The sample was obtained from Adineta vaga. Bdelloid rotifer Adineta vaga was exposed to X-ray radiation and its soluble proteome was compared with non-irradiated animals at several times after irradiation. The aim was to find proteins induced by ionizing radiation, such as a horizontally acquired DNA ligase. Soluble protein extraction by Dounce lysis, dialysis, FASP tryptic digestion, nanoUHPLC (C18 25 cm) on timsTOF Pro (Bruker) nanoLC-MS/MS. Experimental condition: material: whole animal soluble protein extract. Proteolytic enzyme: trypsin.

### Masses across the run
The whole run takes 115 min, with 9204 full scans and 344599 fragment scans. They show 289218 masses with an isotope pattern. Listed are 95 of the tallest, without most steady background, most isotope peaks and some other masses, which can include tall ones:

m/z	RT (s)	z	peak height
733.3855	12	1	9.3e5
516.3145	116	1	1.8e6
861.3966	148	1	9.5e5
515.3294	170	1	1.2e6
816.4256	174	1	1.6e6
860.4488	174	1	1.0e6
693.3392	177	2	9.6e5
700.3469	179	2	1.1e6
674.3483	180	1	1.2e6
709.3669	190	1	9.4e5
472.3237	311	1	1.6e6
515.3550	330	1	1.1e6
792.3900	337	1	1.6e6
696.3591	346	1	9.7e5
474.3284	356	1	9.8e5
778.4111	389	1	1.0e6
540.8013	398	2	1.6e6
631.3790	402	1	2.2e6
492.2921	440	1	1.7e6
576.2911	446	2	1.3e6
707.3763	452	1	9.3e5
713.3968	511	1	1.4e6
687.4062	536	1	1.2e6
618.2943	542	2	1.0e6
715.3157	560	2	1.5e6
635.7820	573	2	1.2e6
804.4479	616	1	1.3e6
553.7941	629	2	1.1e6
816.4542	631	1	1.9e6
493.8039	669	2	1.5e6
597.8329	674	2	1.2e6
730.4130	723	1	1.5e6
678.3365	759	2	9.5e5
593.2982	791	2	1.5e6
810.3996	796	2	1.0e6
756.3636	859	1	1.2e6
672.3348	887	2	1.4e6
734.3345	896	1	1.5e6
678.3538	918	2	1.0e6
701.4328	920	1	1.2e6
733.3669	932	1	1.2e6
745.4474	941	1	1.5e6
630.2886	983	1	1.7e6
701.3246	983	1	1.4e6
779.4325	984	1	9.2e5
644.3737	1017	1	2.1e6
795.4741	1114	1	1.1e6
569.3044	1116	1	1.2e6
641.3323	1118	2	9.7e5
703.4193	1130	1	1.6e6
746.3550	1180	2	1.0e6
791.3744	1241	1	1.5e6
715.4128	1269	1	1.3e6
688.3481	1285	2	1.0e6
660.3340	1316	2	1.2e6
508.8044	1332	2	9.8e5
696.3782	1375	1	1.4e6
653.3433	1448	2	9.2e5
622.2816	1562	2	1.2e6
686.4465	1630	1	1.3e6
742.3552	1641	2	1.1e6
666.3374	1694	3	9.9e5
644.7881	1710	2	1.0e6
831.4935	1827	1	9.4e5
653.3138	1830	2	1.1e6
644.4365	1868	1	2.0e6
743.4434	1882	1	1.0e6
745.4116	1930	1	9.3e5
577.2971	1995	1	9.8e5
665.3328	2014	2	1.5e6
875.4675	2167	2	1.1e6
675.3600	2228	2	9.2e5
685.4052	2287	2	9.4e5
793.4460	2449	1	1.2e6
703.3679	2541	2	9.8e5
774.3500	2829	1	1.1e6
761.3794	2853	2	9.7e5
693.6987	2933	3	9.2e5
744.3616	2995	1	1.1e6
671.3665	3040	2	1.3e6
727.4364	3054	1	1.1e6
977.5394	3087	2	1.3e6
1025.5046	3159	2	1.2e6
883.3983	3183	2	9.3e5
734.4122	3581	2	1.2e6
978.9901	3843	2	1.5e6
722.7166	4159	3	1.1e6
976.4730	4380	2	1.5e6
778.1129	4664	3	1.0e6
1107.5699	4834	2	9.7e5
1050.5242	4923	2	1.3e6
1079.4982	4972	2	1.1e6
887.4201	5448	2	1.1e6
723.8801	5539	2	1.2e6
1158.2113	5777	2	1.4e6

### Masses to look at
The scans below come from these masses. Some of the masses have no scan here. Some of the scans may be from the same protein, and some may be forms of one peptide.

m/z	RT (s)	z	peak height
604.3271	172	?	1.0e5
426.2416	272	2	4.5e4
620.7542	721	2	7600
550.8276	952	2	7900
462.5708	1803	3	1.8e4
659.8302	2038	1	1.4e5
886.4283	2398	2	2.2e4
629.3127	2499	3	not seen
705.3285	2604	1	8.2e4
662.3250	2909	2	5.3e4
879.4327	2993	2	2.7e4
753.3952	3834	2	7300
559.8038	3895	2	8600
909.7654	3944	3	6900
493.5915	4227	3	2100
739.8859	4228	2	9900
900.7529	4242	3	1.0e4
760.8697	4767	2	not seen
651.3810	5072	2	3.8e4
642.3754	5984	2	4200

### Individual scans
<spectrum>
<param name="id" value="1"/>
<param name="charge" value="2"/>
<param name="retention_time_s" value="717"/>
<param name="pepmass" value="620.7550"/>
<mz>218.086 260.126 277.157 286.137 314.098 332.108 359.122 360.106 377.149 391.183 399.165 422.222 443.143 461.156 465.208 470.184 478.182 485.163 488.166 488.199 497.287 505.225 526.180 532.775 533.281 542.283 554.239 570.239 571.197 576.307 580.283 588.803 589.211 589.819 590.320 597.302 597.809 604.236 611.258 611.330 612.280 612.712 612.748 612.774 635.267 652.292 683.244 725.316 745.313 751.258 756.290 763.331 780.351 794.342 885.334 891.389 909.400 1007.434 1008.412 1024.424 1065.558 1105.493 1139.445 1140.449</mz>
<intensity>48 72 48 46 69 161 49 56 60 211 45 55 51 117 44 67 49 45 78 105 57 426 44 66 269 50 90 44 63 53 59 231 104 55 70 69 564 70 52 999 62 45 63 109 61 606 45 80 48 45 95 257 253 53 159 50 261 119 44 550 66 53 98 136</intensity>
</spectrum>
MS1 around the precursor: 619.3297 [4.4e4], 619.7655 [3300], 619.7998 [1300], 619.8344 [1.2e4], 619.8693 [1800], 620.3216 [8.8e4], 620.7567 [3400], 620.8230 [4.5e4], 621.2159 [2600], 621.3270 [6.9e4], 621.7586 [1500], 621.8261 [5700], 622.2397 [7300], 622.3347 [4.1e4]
Best match: TDDEQFNDEK
Confidence in the match: high, 99%
Other candidates: none found
Assignments:
314.098 → b3-H2O
332.108 → b3
359.122 → internal-NDE
360.106 → internal-DDE
377.149 → internal-FND
391.183 → y3
443.143 → b4-H2O
461.156 → b4
488.166 → internal-DDEQ
488.199 → y4-NH3
505.225 → y4
570.239 → y9++
571.197 → b5-H2O
589.211 → b5
635.267 → y5-NH3
652.292 → y5
763.331 → y6-NH3
780.351 → y6
891.389 → y7-H2O
909.400 → y7
1024.424 → y8
1139.445 → y9
1140.449 → y9 isotope

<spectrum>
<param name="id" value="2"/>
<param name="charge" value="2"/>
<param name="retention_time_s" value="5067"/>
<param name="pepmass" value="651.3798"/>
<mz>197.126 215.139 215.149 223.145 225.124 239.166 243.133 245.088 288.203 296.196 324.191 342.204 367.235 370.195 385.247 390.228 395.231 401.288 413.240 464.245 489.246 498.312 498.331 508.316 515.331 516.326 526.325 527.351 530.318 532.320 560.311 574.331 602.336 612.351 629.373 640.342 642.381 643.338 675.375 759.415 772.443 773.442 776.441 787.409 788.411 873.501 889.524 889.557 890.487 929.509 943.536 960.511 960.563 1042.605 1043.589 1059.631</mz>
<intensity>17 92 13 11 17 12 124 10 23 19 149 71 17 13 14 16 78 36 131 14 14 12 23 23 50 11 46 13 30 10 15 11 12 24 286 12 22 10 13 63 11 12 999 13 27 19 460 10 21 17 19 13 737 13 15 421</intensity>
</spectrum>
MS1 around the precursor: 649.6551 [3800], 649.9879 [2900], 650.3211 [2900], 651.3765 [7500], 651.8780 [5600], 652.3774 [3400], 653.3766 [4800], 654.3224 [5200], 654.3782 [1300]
Best match: EIVAIFNNLLR
Confidence in the match: high, 99%
Other candidates: none found
Assignments:
215.139 → a2
225.124 → b2-H2O
243.133 → b2
288.203 → y2
324.191 → b3-H2O
342.204 → b3
385.247 → a4
395.231 → b4-H2O
401.288 → y3
413.240 → b4
489.246 → internal-IFNN
498.331 → a5
508.316 → b5-H2O
515.331 → y4
526.325 → b5
530.318 → y9++
612.351 → y5-NH3
629.373 → y5
642.381 → precursor-H2O++
759.415 → y6-NH3
776.441 → y6
889.524 → y7
943.536 → y8-NH3
960.563 → y8
1042.605 → y9-NH3
1059.631 → y9

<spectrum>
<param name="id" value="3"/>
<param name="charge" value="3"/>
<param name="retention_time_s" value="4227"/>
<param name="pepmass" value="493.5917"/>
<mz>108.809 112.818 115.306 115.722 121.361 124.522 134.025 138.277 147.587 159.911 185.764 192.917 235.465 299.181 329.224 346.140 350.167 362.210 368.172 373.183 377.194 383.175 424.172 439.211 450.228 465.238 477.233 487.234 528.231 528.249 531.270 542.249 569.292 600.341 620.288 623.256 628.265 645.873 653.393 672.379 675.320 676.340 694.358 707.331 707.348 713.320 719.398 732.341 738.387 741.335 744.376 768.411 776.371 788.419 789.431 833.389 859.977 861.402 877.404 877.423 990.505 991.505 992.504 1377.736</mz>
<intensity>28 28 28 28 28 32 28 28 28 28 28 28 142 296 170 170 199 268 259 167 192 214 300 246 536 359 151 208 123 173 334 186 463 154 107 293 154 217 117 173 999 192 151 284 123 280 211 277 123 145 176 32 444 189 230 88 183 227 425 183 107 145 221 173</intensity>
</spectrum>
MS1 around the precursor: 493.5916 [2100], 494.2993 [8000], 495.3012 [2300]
Best match: LIDFLTTFHTDR
Confidence in the match: high, 99%
Other candidates: none found
Assignments:
362.210 → internal-FLT
373.183 → y3-H2O
439.211 → y7++
477.233 → internal-DFLT
487.234 → y8-NH3++
528.249 → y4
569.292 → y9++
675.320 → y5
776.371 → y6
877.423 → y7
990.505 → y8

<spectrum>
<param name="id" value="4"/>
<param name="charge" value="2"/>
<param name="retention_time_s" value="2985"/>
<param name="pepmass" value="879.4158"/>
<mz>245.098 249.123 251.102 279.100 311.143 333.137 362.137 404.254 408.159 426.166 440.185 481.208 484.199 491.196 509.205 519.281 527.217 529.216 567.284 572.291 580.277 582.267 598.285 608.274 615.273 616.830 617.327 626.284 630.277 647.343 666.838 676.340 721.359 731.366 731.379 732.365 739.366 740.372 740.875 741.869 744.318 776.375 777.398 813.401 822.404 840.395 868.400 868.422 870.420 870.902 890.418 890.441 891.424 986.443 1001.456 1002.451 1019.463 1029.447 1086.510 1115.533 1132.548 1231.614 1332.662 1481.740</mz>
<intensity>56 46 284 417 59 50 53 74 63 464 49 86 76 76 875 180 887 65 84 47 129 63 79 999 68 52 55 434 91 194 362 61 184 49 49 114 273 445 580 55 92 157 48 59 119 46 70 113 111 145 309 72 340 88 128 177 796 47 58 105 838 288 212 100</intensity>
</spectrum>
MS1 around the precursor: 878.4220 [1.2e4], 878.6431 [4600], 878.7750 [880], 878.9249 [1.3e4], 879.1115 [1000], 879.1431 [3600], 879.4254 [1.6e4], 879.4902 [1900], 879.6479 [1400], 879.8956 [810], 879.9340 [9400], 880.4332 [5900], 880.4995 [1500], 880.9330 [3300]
Best match: DYFTVIENEQDKEK
Confidence in the match: high, 99%
Other candidates: none found
Assignments:
249.123 → internal-FT
251.102 → a2
279.100 → b2
404.254 → y3
408.159 → b3-H2O
426.166 → b3
509.205 → b4-H2O
519.281 → y4
527.217 → b4
598.285 → a5
608.274 → b5-H2O
626.284 → b5
647.343 → y5
666.838 → y11++
721.359 → b6-H2O
731.366 → y12-H2O++
739.366 → b6
740.372 → y12++
740.875 → y12++ isotope
776.375 → y6
813.401 → y13-NH3++
868.400 → b7
870.420 → precursor-H2O++
870.902 → precursor-NH3++
890.418 → y7
891.424 → y7 isotope
1001.456 → y8-H2O
1002.451 → y8-NH3
1019.463 → y8
1115.533 → y9-NH3
1132.548 → y9
1231.614 → y10
1332.662 → y11

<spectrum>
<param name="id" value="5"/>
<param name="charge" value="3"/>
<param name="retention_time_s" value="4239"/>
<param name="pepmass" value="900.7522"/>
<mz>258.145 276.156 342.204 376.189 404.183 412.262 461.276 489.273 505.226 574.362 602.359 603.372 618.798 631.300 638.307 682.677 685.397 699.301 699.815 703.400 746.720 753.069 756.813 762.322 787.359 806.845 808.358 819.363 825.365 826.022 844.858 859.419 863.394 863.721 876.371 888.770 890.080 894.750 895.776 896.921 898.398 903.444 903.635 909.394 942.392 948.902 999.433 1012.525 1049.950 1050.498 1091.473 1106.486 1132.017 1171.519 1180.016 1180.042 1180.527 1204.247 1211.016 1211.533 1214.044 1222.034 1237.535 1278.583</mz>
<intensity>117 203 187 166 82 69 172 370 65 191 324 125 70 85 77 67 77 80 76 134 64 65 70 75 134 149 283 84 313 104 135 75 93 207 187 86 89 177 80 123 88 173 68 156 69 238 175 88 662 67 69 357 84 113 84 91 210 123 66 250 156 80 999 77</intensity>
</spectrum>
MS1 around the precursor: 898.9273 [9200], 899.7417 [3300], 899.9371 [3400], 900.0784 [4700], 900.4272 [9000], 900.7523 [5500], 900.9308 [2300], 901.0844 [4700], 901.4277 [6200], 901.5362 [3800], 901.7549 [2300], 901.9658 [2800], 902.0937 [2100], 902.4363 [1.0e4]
Best match: LIDFLTTFHTDRTDDEQFNDEK
Confidence in the match: fairly high, 90%
Other candidates: none found
Assignments:
258.145 → y2-H2O
276.156 → y2
342.204 → b3
376.189 → internal-IDF
461.276 → a4
489.273 → b4
505.226 → y4
574.362 → a5
602.359 → b5
685.397 → b6-H2O
703.400 → b6
806.845 → y13++
825.365 → y20+++
894.750 → precursor-H2O+++
909.394 → y7
948.902 → y15++
999.433 → y16++
1049.950 → y17++
1106.486 → y18++
1171.519 → y19-NH3++
1180.016 → y19++
1180.527 → y19++ isotope
1237.535 → y20++

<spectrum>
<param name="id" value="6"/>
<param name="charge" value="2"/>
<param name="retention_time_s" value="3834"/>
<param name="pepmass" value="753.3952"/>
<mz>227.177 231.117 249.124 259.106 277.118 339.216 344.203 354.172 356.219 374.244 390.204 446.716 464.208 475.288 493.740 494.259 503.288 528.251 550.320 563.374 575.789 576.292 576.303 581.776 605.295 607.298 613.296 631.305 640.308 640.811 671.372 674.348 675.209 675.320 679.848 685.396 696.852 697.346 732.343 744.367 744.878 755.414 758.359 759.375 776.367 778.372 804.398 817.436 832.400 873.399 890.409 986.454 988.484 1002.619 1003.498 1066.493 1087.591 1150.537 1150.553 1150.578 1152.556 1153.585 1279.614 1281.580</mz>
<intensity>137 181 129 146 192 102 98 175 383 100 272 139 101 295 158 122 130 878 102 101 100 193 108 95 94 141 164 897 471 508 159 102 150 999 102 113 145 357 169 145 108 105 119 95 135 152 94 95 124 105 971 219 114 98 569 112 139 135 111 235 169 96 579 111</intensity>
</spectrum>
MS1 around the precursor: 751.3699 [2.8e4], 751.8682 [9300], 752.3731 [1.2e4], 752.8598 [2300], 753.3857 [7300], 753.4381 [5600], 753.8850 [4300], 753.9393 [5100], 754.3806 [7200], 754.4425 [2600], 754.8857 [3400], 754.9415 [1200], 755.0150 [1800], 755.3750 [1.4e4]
Best match: LIEFLNTFHTDR
Confidence in the match: high, 99%
Other candidates: none found
Assignments:
227.177 → b2
249.124 → internal-TF
259.106 → internal-EF-H2O
277.118 → internal-EF
356.219 → b3
390.204 → internal-IEF
493.740 → y8-NH3++
503.288 → b4
528.251 → y4
575.789 → y9++
631.305 → y10-H2O++
640.308 → y10++
640.811 → y10++ isotope
675.320 → y5
696.852 → y11++
744.878 → precursor-NH3++
758.359 → y6-H2O
776.367 → y6
873.399 → y7-NH3
890.409 → y7
986.454 → y8-NH3
1003.498 → y8
1150.553 → y9
1279.614 → y10

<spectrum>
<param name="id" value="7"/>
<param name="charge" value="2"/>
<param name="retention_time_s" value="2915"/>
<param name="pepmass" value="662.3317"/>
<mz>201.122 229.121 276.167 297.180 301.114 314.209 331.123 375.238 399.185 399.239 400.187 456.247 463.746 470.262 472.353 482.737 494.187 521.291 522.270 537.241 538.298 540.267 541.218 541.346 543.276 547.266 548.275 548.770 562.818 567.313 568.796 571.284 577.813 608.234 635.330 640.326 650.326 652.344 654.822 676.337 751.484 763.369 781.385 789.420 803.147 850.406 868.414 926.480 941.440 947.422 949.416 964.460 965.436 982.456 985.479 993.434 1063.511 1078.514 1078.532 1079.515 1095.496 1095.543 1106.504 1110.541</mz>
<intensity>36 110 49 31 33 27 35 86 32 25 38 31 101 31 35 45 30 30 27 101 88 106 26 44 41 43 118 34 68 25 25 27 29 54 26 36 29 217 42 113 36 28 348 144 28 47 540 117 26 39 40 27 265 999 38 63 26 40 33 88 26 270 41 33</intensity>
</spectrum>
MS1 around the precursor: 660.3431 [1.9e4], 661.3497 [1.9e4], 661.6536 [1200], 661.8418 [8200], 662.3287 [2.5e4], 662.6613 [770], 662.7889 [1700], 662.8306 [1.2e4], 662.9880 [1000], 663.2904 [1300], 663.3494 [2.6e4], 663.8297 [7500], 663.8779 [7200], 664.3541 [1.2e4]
Best match: DLLNSENYVTR
Confidence in the match: high, 99%
Other candidates: none found
Assignments:
201.122 → a2
229.121 → b2
276.167 → y2
314.209 → a3
331.123 → internal-NSE
375.238 → y3
456.247 → b4
494.187 → internal-SENY
538.298 → y4
543.276 → b5
548.275 → y9++
652.344 → y5
763.369 → y6-H2O
781.385 → y6
850.406 → y7-H2O
868.414 → y7
949.416 → b8
964.460 → y8-H2O
965.436 → y8-NH3
982.456 → y8
1078.514 → y9-NH3
1095.543 → y9

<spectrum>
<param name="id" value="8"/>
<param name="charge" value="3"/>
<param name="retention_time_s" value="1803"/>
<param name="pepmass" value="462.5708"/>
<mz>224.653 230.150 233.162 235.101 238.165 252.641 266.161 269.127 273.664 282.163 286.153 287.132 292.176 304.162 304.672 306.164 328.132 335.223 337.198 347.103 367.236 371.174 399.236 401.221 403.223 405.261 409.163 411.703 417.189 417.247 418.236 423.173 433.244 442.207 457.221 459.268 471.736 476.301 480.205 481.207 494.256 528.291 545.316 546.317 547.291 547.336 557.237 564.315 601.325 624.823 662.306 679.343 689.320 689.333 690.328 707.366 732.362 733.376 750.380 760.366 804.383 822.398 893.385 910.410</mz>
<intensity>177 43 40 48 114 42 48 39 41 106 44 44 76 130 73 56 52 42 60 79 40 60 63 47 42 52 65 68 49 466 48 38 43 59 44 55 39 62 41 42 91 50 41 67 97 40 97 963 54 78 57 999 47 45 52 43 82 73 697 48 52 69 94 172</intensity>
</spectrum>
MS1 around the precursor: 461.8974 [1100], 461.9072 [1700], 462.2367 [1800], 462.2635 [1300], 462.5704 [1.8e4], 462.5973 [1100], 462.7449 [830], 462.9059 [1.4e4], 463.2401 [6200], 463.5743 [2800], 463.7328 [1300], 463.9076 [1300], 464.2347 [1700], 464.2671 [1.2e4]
Best match: HKPLC[Carbamidomethyl]ADFLER
Confidence in the match: high, 99%
Other candidates: none found
Assignments:
238.165 → a2
266.161 → b2
286.153 → y2-H2O
287.132 → y2-NH3
304.162 → y2
335.223 → a3
347.103 → internal-C[Carbamidomethyl]AD
371.174 → internal-PLC[Carbamidomethyl]
399.236 → y3-H2O
411.703 → b7++
417.247 → y3
459.268 → b4-NH3
476.301 → b4
547.291 → y4-NH3
557.237 → internal-PLC[Carbamidomethyl]AD
564.315 → y4
624.823 → y10++
679.343 → y5
707.366 → b6
732.362 → y6-H2O
750.380 → y6
804.383 → b7-H2O
822.398 → b7
893.385 → y7-NH3
910.410 → y7

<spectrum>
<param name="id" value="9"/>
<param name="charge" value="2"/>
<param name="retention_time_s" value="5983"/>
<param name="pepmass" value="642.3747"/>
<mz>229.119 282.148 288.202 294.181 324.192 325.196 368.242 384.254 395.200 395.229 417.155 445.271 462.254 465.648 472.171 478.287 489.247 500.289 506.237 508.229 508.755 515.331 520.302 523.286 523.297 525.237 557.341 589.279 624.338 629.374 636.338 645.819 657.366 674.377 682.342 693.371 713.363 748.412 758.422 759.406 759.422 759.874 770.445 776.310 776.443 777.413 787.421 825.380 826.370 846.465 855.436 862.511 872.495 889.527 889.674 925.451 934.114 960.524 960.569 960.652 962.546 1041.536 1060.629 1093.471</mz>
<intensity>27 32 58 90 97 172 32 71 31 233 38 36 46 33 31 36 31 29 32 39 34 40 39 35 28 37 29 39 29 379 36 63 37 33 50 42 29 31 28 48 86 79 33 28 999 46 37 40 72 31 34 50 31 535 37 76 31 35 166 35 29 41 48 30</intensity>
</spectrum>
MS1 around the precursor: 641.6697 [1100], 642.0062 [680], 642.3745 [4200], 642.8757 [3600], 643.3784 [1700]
Relative to scan 2, the neutral mass is about 18.01 Da lighter. The peaks in common include that scan's y2, y4, y5, y6, y7 and y8. Shifted by that mass: scan 2's b3 to 324.192, b4 to 395.229.
Best match: [Glu->pyro-Glu]-EIVAIFNNLLR
Confidence in the match: medium, 75%
Other candidates: none found
Assignments:
288.202 → y2
324.192 → b3
395.229 → b4
445.271 → y7++
489.247 → internal-IFNN
515.331 → y4
629.374 → y5
759.422 → y6-NH3
776.443 → y6
872.495 → y7-NH3
889.527 → y7
960.569 → y8

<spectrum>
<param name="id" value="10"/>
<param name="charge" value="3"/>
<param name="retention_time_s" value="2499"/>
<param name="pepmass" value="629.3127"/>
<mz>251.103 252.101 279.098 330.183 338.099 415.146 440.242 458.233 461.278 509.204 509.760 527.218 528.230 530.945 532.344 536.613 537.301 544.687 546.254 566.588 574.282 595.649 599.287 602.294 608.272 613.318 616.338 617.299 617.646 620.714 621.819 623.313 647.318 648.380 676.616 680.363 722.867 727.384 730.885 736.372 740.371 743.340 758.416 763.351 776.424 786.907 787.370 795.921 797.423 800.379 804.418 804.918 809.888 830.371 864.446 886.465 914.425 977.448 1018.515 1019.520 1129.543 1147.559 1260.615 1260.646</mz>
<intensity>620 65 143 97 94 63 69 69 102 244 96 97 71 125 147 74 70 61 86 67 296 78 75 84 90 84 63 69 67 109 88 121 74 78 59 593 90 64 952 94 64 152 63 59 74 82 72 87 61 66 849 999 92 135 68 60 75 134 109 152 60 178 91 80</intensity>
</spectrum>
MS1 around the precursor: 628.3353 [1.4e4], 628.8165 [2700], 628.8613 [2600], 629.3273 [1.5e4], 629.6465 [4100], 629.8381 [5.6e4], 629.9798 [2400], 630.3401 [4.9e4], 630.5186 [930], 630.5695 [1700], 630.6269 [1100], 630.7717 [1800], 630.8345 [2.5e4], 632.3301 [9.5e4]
Against scan 4, the neutral mass is about 128.10 Da heavier. Recurring here: that scan's b2 and b4. Moved by the same mass, divided by the ion's charge: that scan's y3 to 532.344 (y4 here), y7 to 1018.515 (y8 here), y8 to 1147.559 (y9 here), y9 to 1260.646 (y10 here), y11++ to 730.885 (y12++ here).
Best match: DYFTVIENEQDKEKK
Confidence in the match: high, 99%
Other candidates: none found
Assignments:
251.103 → a2
279.098 → b2
461.278 → internal-FTVI
509.204 → b4-H2O
509.760 → y8++
527.218 → b4
532.344 → y4
536.613 → y13+++
574.282 → y9++
608.272 → b5-H2O
621.819 → y10-H2O++
623.313 → precursor-H2O+++
680.363 → y11++
730.885 → y12++
758.416 → y6-NH3
804.418 → y13++
804.918 → y13++ isotope
886.465 → y7-H2O
1018.515 → y8
1129.543 → y9-H2O
1147.559 → y9
1260.646 → y10

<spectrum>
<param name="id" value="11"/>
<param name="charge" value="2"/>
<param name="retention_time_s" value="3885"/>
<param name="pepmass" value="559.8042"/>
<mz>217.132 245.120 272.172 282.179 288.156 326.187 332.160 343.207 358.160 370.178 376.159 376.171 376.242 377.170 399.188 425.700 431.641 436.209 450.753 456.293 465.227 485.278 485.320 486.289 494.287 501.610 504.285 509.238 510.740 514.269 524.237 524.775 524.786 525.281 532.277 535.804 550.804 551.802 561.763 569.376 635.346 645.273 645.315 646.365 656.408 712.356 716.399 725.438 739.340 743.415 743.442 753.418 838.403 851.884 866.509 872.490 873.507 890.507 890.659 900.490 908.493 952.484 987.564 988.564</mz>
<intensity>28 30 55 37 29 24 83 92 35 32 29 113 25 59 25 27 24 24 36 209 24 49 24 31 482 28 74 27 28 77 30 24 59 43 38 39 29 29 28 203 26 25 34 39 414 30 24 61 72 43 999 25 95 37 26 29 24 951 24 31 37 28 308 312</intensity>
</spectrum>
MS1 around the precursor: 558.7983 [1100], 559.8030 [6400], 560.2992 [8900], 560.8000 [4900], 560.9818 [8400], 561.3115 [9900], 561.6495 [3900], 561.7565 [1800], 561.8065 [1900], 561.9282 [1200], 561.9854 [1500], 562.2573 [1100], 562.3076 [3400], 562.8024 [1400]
Best match: MPFSSLLAPR
Confidence in the match: high, 99%
Other candidates: none found
Assignments:
272.172 → y2
282.179 → internal-LAP
288.156 → internal-SSL
326.187 → y3-NH3
332.160 → internal-PFS
343.207 → y3
358.160 → b3-H2O
376.171 → b3
456.293 → y4
485.278 → y9-H2O++
494.287 → y9++
532.277 → internal-PFSSL
550.804 → precursor-H2O++
569.376 → y5
645.315 → b6-H2O
656.408 → y6
725.438 → y7-H2O
743.442 → y7
872.490 → y8-H2O
890.507 → y8
987.564 → y9
988.564 → y9 isotope

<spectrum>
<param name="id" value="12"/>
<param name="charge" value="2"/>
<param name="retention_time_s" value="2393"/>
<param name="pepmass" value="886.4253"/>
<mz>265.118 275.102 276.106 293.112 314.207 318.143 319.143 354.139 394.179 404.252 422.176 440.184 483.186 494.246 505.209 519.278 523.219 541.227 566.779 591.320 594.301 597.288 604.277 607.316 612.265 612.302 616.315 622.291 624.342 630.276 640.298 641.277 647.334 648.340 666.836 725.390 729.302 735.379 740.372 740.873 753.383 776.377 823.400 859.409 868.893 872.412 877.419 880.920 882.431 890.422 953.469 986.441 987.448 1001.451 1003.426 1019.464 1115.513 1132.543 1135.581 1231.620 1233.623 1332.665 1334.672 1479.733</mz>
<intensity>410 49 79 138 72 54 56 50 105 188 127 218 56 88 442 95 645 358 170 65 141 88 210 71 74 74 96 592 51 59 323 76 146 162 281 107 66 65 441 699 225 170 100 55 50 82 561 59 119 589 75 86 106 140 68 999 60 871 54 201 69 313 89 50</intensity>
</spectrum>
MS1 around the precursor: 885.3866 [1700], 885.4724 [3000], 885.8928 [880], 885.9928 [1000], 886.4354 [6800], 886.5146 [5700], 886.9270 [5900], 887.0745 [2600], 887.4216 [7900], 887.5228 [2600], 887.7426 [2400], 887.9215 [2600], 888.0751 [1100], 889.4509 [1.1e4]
Best match: unidentified

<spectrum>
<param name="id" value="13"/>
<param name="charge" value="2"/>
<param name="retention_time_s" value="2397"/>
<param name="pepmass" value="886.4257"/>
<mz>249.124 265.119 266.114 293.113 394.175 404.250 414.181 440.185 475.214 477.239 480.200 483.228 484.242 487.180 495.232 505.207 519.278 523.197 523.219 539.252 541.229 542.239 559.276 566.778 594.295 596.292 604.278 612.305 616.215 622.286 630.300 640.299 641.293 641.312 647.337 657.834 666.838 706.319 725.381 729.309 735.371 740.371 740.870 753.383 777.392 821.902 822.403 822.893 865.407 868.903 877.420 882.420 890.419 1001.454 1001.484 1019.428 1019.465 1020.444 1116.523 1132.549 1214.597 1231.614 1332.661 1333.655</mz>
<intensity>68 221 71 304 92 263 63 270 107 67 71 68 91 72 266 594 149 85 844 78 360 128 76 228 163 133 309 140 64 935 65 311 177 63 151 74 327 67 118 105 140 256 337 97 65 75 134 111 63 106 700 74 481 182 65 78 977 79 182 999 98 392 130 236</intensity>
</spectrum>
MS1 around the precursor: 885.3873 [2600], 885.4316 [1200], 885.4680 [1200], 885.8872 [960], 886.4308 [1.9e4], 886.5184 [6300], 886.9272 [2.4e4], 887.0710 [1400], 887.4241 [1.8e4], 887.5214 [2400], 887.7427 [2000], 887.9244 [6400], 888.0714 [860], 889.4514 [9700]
Best match: not identified

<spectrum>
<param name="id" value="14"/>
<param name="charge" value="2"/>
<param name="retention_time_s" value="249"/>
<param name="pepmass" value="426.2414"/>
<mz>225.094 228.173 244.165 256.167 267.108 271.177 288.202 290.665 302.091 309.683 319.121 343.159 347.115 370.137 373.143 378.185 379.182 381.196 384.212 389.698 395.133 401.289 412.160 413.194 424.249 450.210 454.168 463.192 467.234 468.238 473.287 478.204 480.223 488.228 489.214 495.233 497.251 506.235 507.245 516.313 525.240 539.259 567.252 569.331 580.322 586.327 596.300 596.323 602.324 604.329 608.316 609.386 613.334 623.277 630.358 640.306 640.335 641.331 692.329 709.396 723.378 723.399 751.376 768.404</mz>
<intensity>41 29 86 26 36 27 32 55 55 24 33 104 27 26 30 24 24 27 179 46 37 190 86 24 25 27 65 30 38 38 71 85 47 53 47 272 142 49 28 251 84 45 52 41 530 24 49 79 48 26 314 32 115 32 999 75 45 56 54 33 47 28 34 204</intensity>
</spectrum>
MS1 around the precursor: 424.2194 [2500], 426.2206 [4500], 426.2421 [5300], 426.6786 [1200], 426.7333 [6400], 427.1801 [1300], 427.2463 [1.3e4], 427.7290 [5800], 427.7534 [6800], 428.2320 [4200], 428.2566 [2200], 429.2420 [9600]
Best match: none found

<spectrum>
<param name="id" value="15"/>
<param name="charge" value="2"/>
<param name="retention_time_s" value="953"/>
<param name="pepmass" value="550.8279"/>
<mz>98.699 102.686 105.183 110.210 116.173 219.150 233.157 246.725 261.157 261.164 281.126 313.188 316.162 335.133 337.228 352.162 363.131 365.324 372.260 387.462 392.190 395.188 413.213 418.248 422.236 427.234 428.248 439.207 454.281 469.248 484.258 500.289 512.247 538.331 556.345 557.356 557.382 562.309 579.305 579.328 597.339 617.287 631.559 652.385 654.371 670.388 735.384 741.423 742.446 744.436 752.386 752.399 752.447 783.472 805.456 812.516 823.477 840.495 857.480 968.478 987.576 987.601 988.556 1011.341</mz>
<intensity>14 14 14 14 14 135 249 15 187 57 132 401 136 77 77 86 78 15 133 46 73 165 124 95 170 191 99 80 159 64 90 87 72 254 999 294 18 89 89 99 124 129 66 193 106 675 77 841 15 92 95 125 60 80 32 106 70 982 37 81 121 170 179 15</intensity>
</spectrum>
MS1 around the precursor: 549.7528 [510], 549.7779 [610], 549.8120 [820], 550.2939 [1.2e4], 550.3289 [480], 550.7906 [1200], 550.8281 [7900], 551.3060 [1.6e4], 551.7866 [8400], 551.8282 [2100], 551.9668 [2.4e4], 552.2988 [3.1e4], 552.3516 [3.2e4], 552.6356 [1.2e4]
Best match: IFVANPSKPK
Confidence in the match: high, 99%
Other candidates: none found
Assignments:
261.157 → b2
313.188 → internal-PSK
372.260 → y3
538.331 → y5-H2O
556.345 → y5
652.385 → y6-H2O
670.388 → y6
741.423 → y7
823.477 → y8-NH3
840.495 → y8
857.480 → b8
987.576 → y9

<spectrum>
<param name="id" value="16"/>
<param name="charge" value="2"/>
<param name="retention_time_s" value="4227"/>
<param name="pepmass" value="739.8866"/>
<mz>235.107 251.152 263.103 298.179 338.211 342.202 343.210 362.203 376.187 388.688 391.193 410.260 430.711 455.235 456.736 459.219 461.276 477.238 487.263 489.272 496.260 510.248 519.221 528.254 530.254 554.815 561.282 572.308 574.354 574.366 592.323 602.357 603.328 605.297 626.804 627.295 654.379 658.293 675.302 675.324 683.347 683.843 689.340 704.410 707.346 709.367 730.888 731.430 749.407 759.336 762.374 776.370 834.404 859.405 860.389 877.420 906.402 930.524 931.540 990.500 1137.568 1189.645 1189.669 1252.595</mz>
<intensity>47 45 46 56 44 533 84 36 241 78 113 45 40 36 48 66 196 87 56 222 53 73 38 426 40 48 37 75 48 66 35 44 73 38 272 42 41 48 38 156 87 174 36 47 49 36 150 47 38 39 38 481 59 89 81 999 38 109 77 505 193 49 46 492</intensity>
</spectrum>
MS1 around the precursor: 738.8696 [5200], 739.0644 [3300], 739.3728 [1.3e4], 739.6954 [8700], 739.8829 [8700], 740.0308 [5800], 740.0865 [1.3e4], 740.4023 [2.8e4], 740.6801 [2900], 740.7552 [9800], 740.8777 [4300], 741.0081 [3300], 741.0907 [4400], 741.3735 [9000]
The same neutral mass as scan 3, in a different charge state and at about the same time. The peaks in common include that scan's y4, y5, y6, y7 and y8.
Best match: LIDFLTTFHTDR
Confidence in the match: high, 99%
Other candidates: none found
Assignments:
235.107 → internal-DF-CO
263.103 → internal-DF
342.202 → b3
376.187 → internal-IDF
388.688 → y6++
391.193 → y3
461.276 → a4
477.238 → internal-DFLT
489.272 → b4
510.248 → y4-H2O
528.254 → y4
574.366 → a5
602.357 → b5
626.804 → y10++
658.293 → y5-NH3
675.324 → y5
683.347 → y11++
730.888 → precursor-H2O++
759.336 → y6-NH3
776.370 → y6
859.405 → y7-H2O
860.389 → y7-NH3
877.420 → y7
990.500 → y8
1137.568 → y9
1252.595 → y10

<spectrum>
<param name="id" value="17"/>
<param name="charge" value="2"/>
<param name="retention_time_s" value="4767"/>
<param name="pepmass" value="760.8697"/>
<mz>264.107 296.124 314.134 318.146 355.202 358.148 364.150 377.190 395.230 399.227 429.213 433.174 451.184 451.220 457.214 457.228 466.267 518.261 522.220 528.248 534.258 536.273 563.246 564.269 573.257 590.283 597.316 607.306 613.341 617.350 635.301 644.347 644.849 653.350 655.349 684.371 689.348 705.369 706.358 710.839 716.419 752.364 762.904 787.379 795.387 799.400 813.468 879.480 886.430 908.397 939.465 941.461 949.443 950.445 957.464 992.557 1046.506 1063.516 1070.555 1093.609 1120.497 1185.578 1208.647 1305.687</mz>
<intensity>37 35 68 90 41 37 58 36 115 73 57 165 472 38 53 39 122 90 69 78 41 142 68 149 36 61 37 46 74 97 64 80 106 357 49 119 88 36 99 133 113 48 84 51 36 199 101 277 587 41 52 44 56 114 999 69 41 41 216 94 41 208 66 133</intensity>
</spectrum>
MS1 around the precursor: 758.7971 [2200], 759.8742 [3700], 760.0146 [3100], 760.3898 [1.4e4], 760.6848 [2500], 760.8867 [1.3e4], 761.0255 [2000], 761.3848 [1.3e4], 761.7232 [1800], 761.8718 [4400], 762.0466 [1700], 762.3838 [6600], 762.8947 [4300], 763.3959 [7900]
Best match: STFDIASDAFATFK
Confidence in the match: high, 99%
Other candidates: none found
Assignments:
318.146 → b3-H2O
364.150 → internal-TFD
395.230 → y3
433.174 → b4-H2O
451.184 → b4
466.267 → y4
536.273 → a5
564.269 → b5
607.306 → a6
613.341 → y5
635.301 → b6
684.371 → y6
752.364 → precursor-NH3++
799.400 → y7
886.430 → y8
908.397 → b9
939.465 → y9-H2O
957.464 → y9
1070.555 → y10
1185.578 → y11

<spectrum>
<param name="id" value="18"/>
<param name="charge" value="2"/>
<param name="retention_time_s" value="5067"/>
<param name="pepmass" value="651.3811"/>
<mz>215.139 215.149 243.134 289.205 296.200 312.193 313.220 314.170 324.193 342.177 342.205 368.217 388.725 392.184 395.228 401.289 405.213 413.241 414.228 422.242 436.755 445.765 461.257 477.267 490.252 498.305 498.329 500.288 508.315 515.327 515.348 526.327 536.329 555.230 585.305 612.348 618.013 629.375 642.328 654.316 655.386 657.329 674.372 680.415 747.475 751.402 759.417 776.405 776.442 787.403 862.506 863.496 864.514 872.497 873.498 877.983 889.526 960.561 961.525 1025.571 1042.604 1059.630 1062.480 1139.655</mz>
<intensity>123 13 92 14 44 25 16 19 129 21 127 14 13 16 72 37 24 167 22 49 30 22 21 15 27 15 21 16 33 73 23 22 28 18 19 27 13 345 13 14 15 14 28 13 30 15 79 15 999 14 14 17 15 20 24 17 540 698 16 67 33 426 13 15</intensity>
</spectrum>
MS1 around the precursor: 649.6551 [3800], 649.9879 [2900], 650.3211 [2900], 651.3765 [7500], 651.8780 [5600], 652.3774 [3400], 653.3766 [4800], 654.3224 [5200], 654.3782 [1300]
Same precursor as scan 2 and at about the same time. Shared peaks include scan 2's b5, y3, y4, y5, y6, y7, y8 and y9.
Best match: EIVAIFNNLLR
Confidence in the match: high, 99%
Other candidates: none found
Assignments:
215.139 → a2
243.134 → b2
324.193 → b3-H2O
342.177 → internal-NNL
342.205 → b3
388.725 → y6++
395.228 → b4-H2O
401.289 → y3
413.241 → b4
436.755 → y7-NH3++
498.305 → y4-NH3
498.329 → a5
508.315 → b5-H2O
515.327 → y4
526.327 → b5
612.348 → y5-NH3
629.375 → y5
655.386 → b6-H2O
759.417 → y6-NH3
776.442 → y6
872.497 → y7-NH3
889.526 → y7
960.561 → y8
1042.604 → y9-NH3
1059.630 → y9

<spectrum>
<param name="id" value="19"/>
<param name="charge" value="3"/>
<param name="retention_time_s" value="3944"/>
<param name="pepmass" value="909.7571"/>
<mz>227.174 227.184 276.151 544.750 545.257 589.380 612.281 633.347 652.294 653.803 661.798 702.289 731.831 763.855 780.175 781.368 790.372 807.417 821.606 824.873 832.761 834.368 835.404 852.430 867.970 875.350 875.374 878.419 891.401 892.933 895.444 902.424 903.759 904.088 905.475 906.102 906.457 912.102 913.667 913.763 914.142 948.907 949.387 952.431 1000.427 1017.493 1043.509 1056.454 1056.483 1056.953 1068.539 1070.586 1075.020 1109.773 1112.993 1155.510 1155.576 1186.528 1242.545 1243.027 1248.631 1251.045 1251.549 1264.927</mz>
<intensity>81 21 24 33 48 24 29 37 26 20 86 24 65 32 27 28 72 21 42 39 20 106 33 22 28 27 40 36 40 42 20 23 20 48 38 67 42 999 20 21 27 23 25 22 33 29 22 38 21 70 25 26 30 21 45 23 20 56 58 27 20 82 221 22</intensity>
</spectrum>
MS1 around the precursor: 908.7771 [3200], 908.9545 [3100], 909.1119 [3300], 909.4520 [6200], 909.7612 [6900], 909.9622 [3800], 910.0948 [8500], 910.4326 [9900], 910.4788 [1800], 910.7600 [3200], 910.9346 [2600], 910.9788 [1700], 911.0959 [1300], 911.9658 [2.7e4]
Relative to scan 6, the neutral mass is about 1221.47 Da heavier. The peaks in common include that scan's b2. Moved by the same mass, divided by the ion's charge: that scan's y9++ to 1186.528 (y19++ here), y10++ to 1251.045 (y20++ here).
Best match: LIEFLNTFHTDRTDDEQFNDEK
Confidence in the match: fairly high, 90%
Other candidates: none found
Assignments:
227.174 → b2
276.151 → y2
652.294 → y5
834.368 → y20+++
852.430 → b14++
875.374 → y14++
891.401 → y7-H2O
903.759 → precursor-H2O+++
904.088 → precursor-NH3+++
948.907 → y15++
1056.454 → y17++
1056.953 → y17++ isotope
1112.993 → y18++
1186.528 → y19++
1242.545 → y20-NH3++
1251.045 → y20++
1251.549 → y20++ isotope

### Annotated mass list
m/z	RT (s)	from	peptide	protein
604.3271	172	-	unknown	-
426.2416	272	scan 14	unknown	-
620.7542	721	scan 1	TDDEQFNDEK	Mo25-like protein (A0A814D1K4)
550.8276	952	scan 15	IFVANPSKPK	a variant or close relative of Mo25-like protein (A0A814D1K4)
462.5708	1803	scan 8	HKPLC[Carbamidomethyl]ADFLER	Mo25-like protein (A0A814D1K4)
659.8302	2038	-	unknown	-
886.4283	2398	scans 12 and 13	unknown	-
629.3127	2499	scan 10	DYFTVIENEQDKEKK	Mo25-like protein (A0A814D1K4)
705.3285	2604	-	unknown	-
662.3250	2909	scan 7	DLLNSENYVTR	Mo25-like protein (A0A814D1K4)
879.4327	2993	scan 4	DYFTVIENEQDKEK	Mo25-like protein (A0A814D1K4)
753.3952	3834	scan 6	LIEFLNTFHTDR	a variant or close relative of Mo25-like protein (A0A814D1K4)
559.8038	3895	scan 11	MPFSSLLAPR	Mo25-like protein (A0A814D1K4)
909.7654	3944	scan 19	LIEFLNTFHTDRTDDEQFNDEK	a variant or close relative of Mo25-like protein (A0A814D1K4)
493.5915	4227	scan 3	LIDFLTTFHTDR	Mo25-like protein (A0A814D1K4)
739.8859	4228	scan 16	LIDFLTTFHTDR	Mo25-like protein (A0A814D1K4)
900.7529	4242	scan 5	LIDFLTTFHTDRTDDEQFNDEK	Mo25-like protein (A0A814D1K4)
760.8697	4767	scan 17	STFDIASDAFATFK	Mo25-like protein (A0A814D1K4)
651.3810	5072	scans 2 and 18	EIVAIFNNLLR	Mo25-like protein (A0A814D1K4)
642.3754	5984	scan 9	[Glu->pyro-Glu]-EIVAIFNNLLR (uncertain)	Mo25-like protein (A0A814D1K4), if the peptide is right

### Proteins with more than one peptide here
- Scans 1, 2, 3, 4, 5, 6, 7, 8, 10, 11, 15, 16, 17, 18 and 19: 13 peptides of Mo25-like protein (BJG266_LOCUS16438, A0A814D1K4, Adineta steineri) or of its close relatives. Scan 9 may belong here too.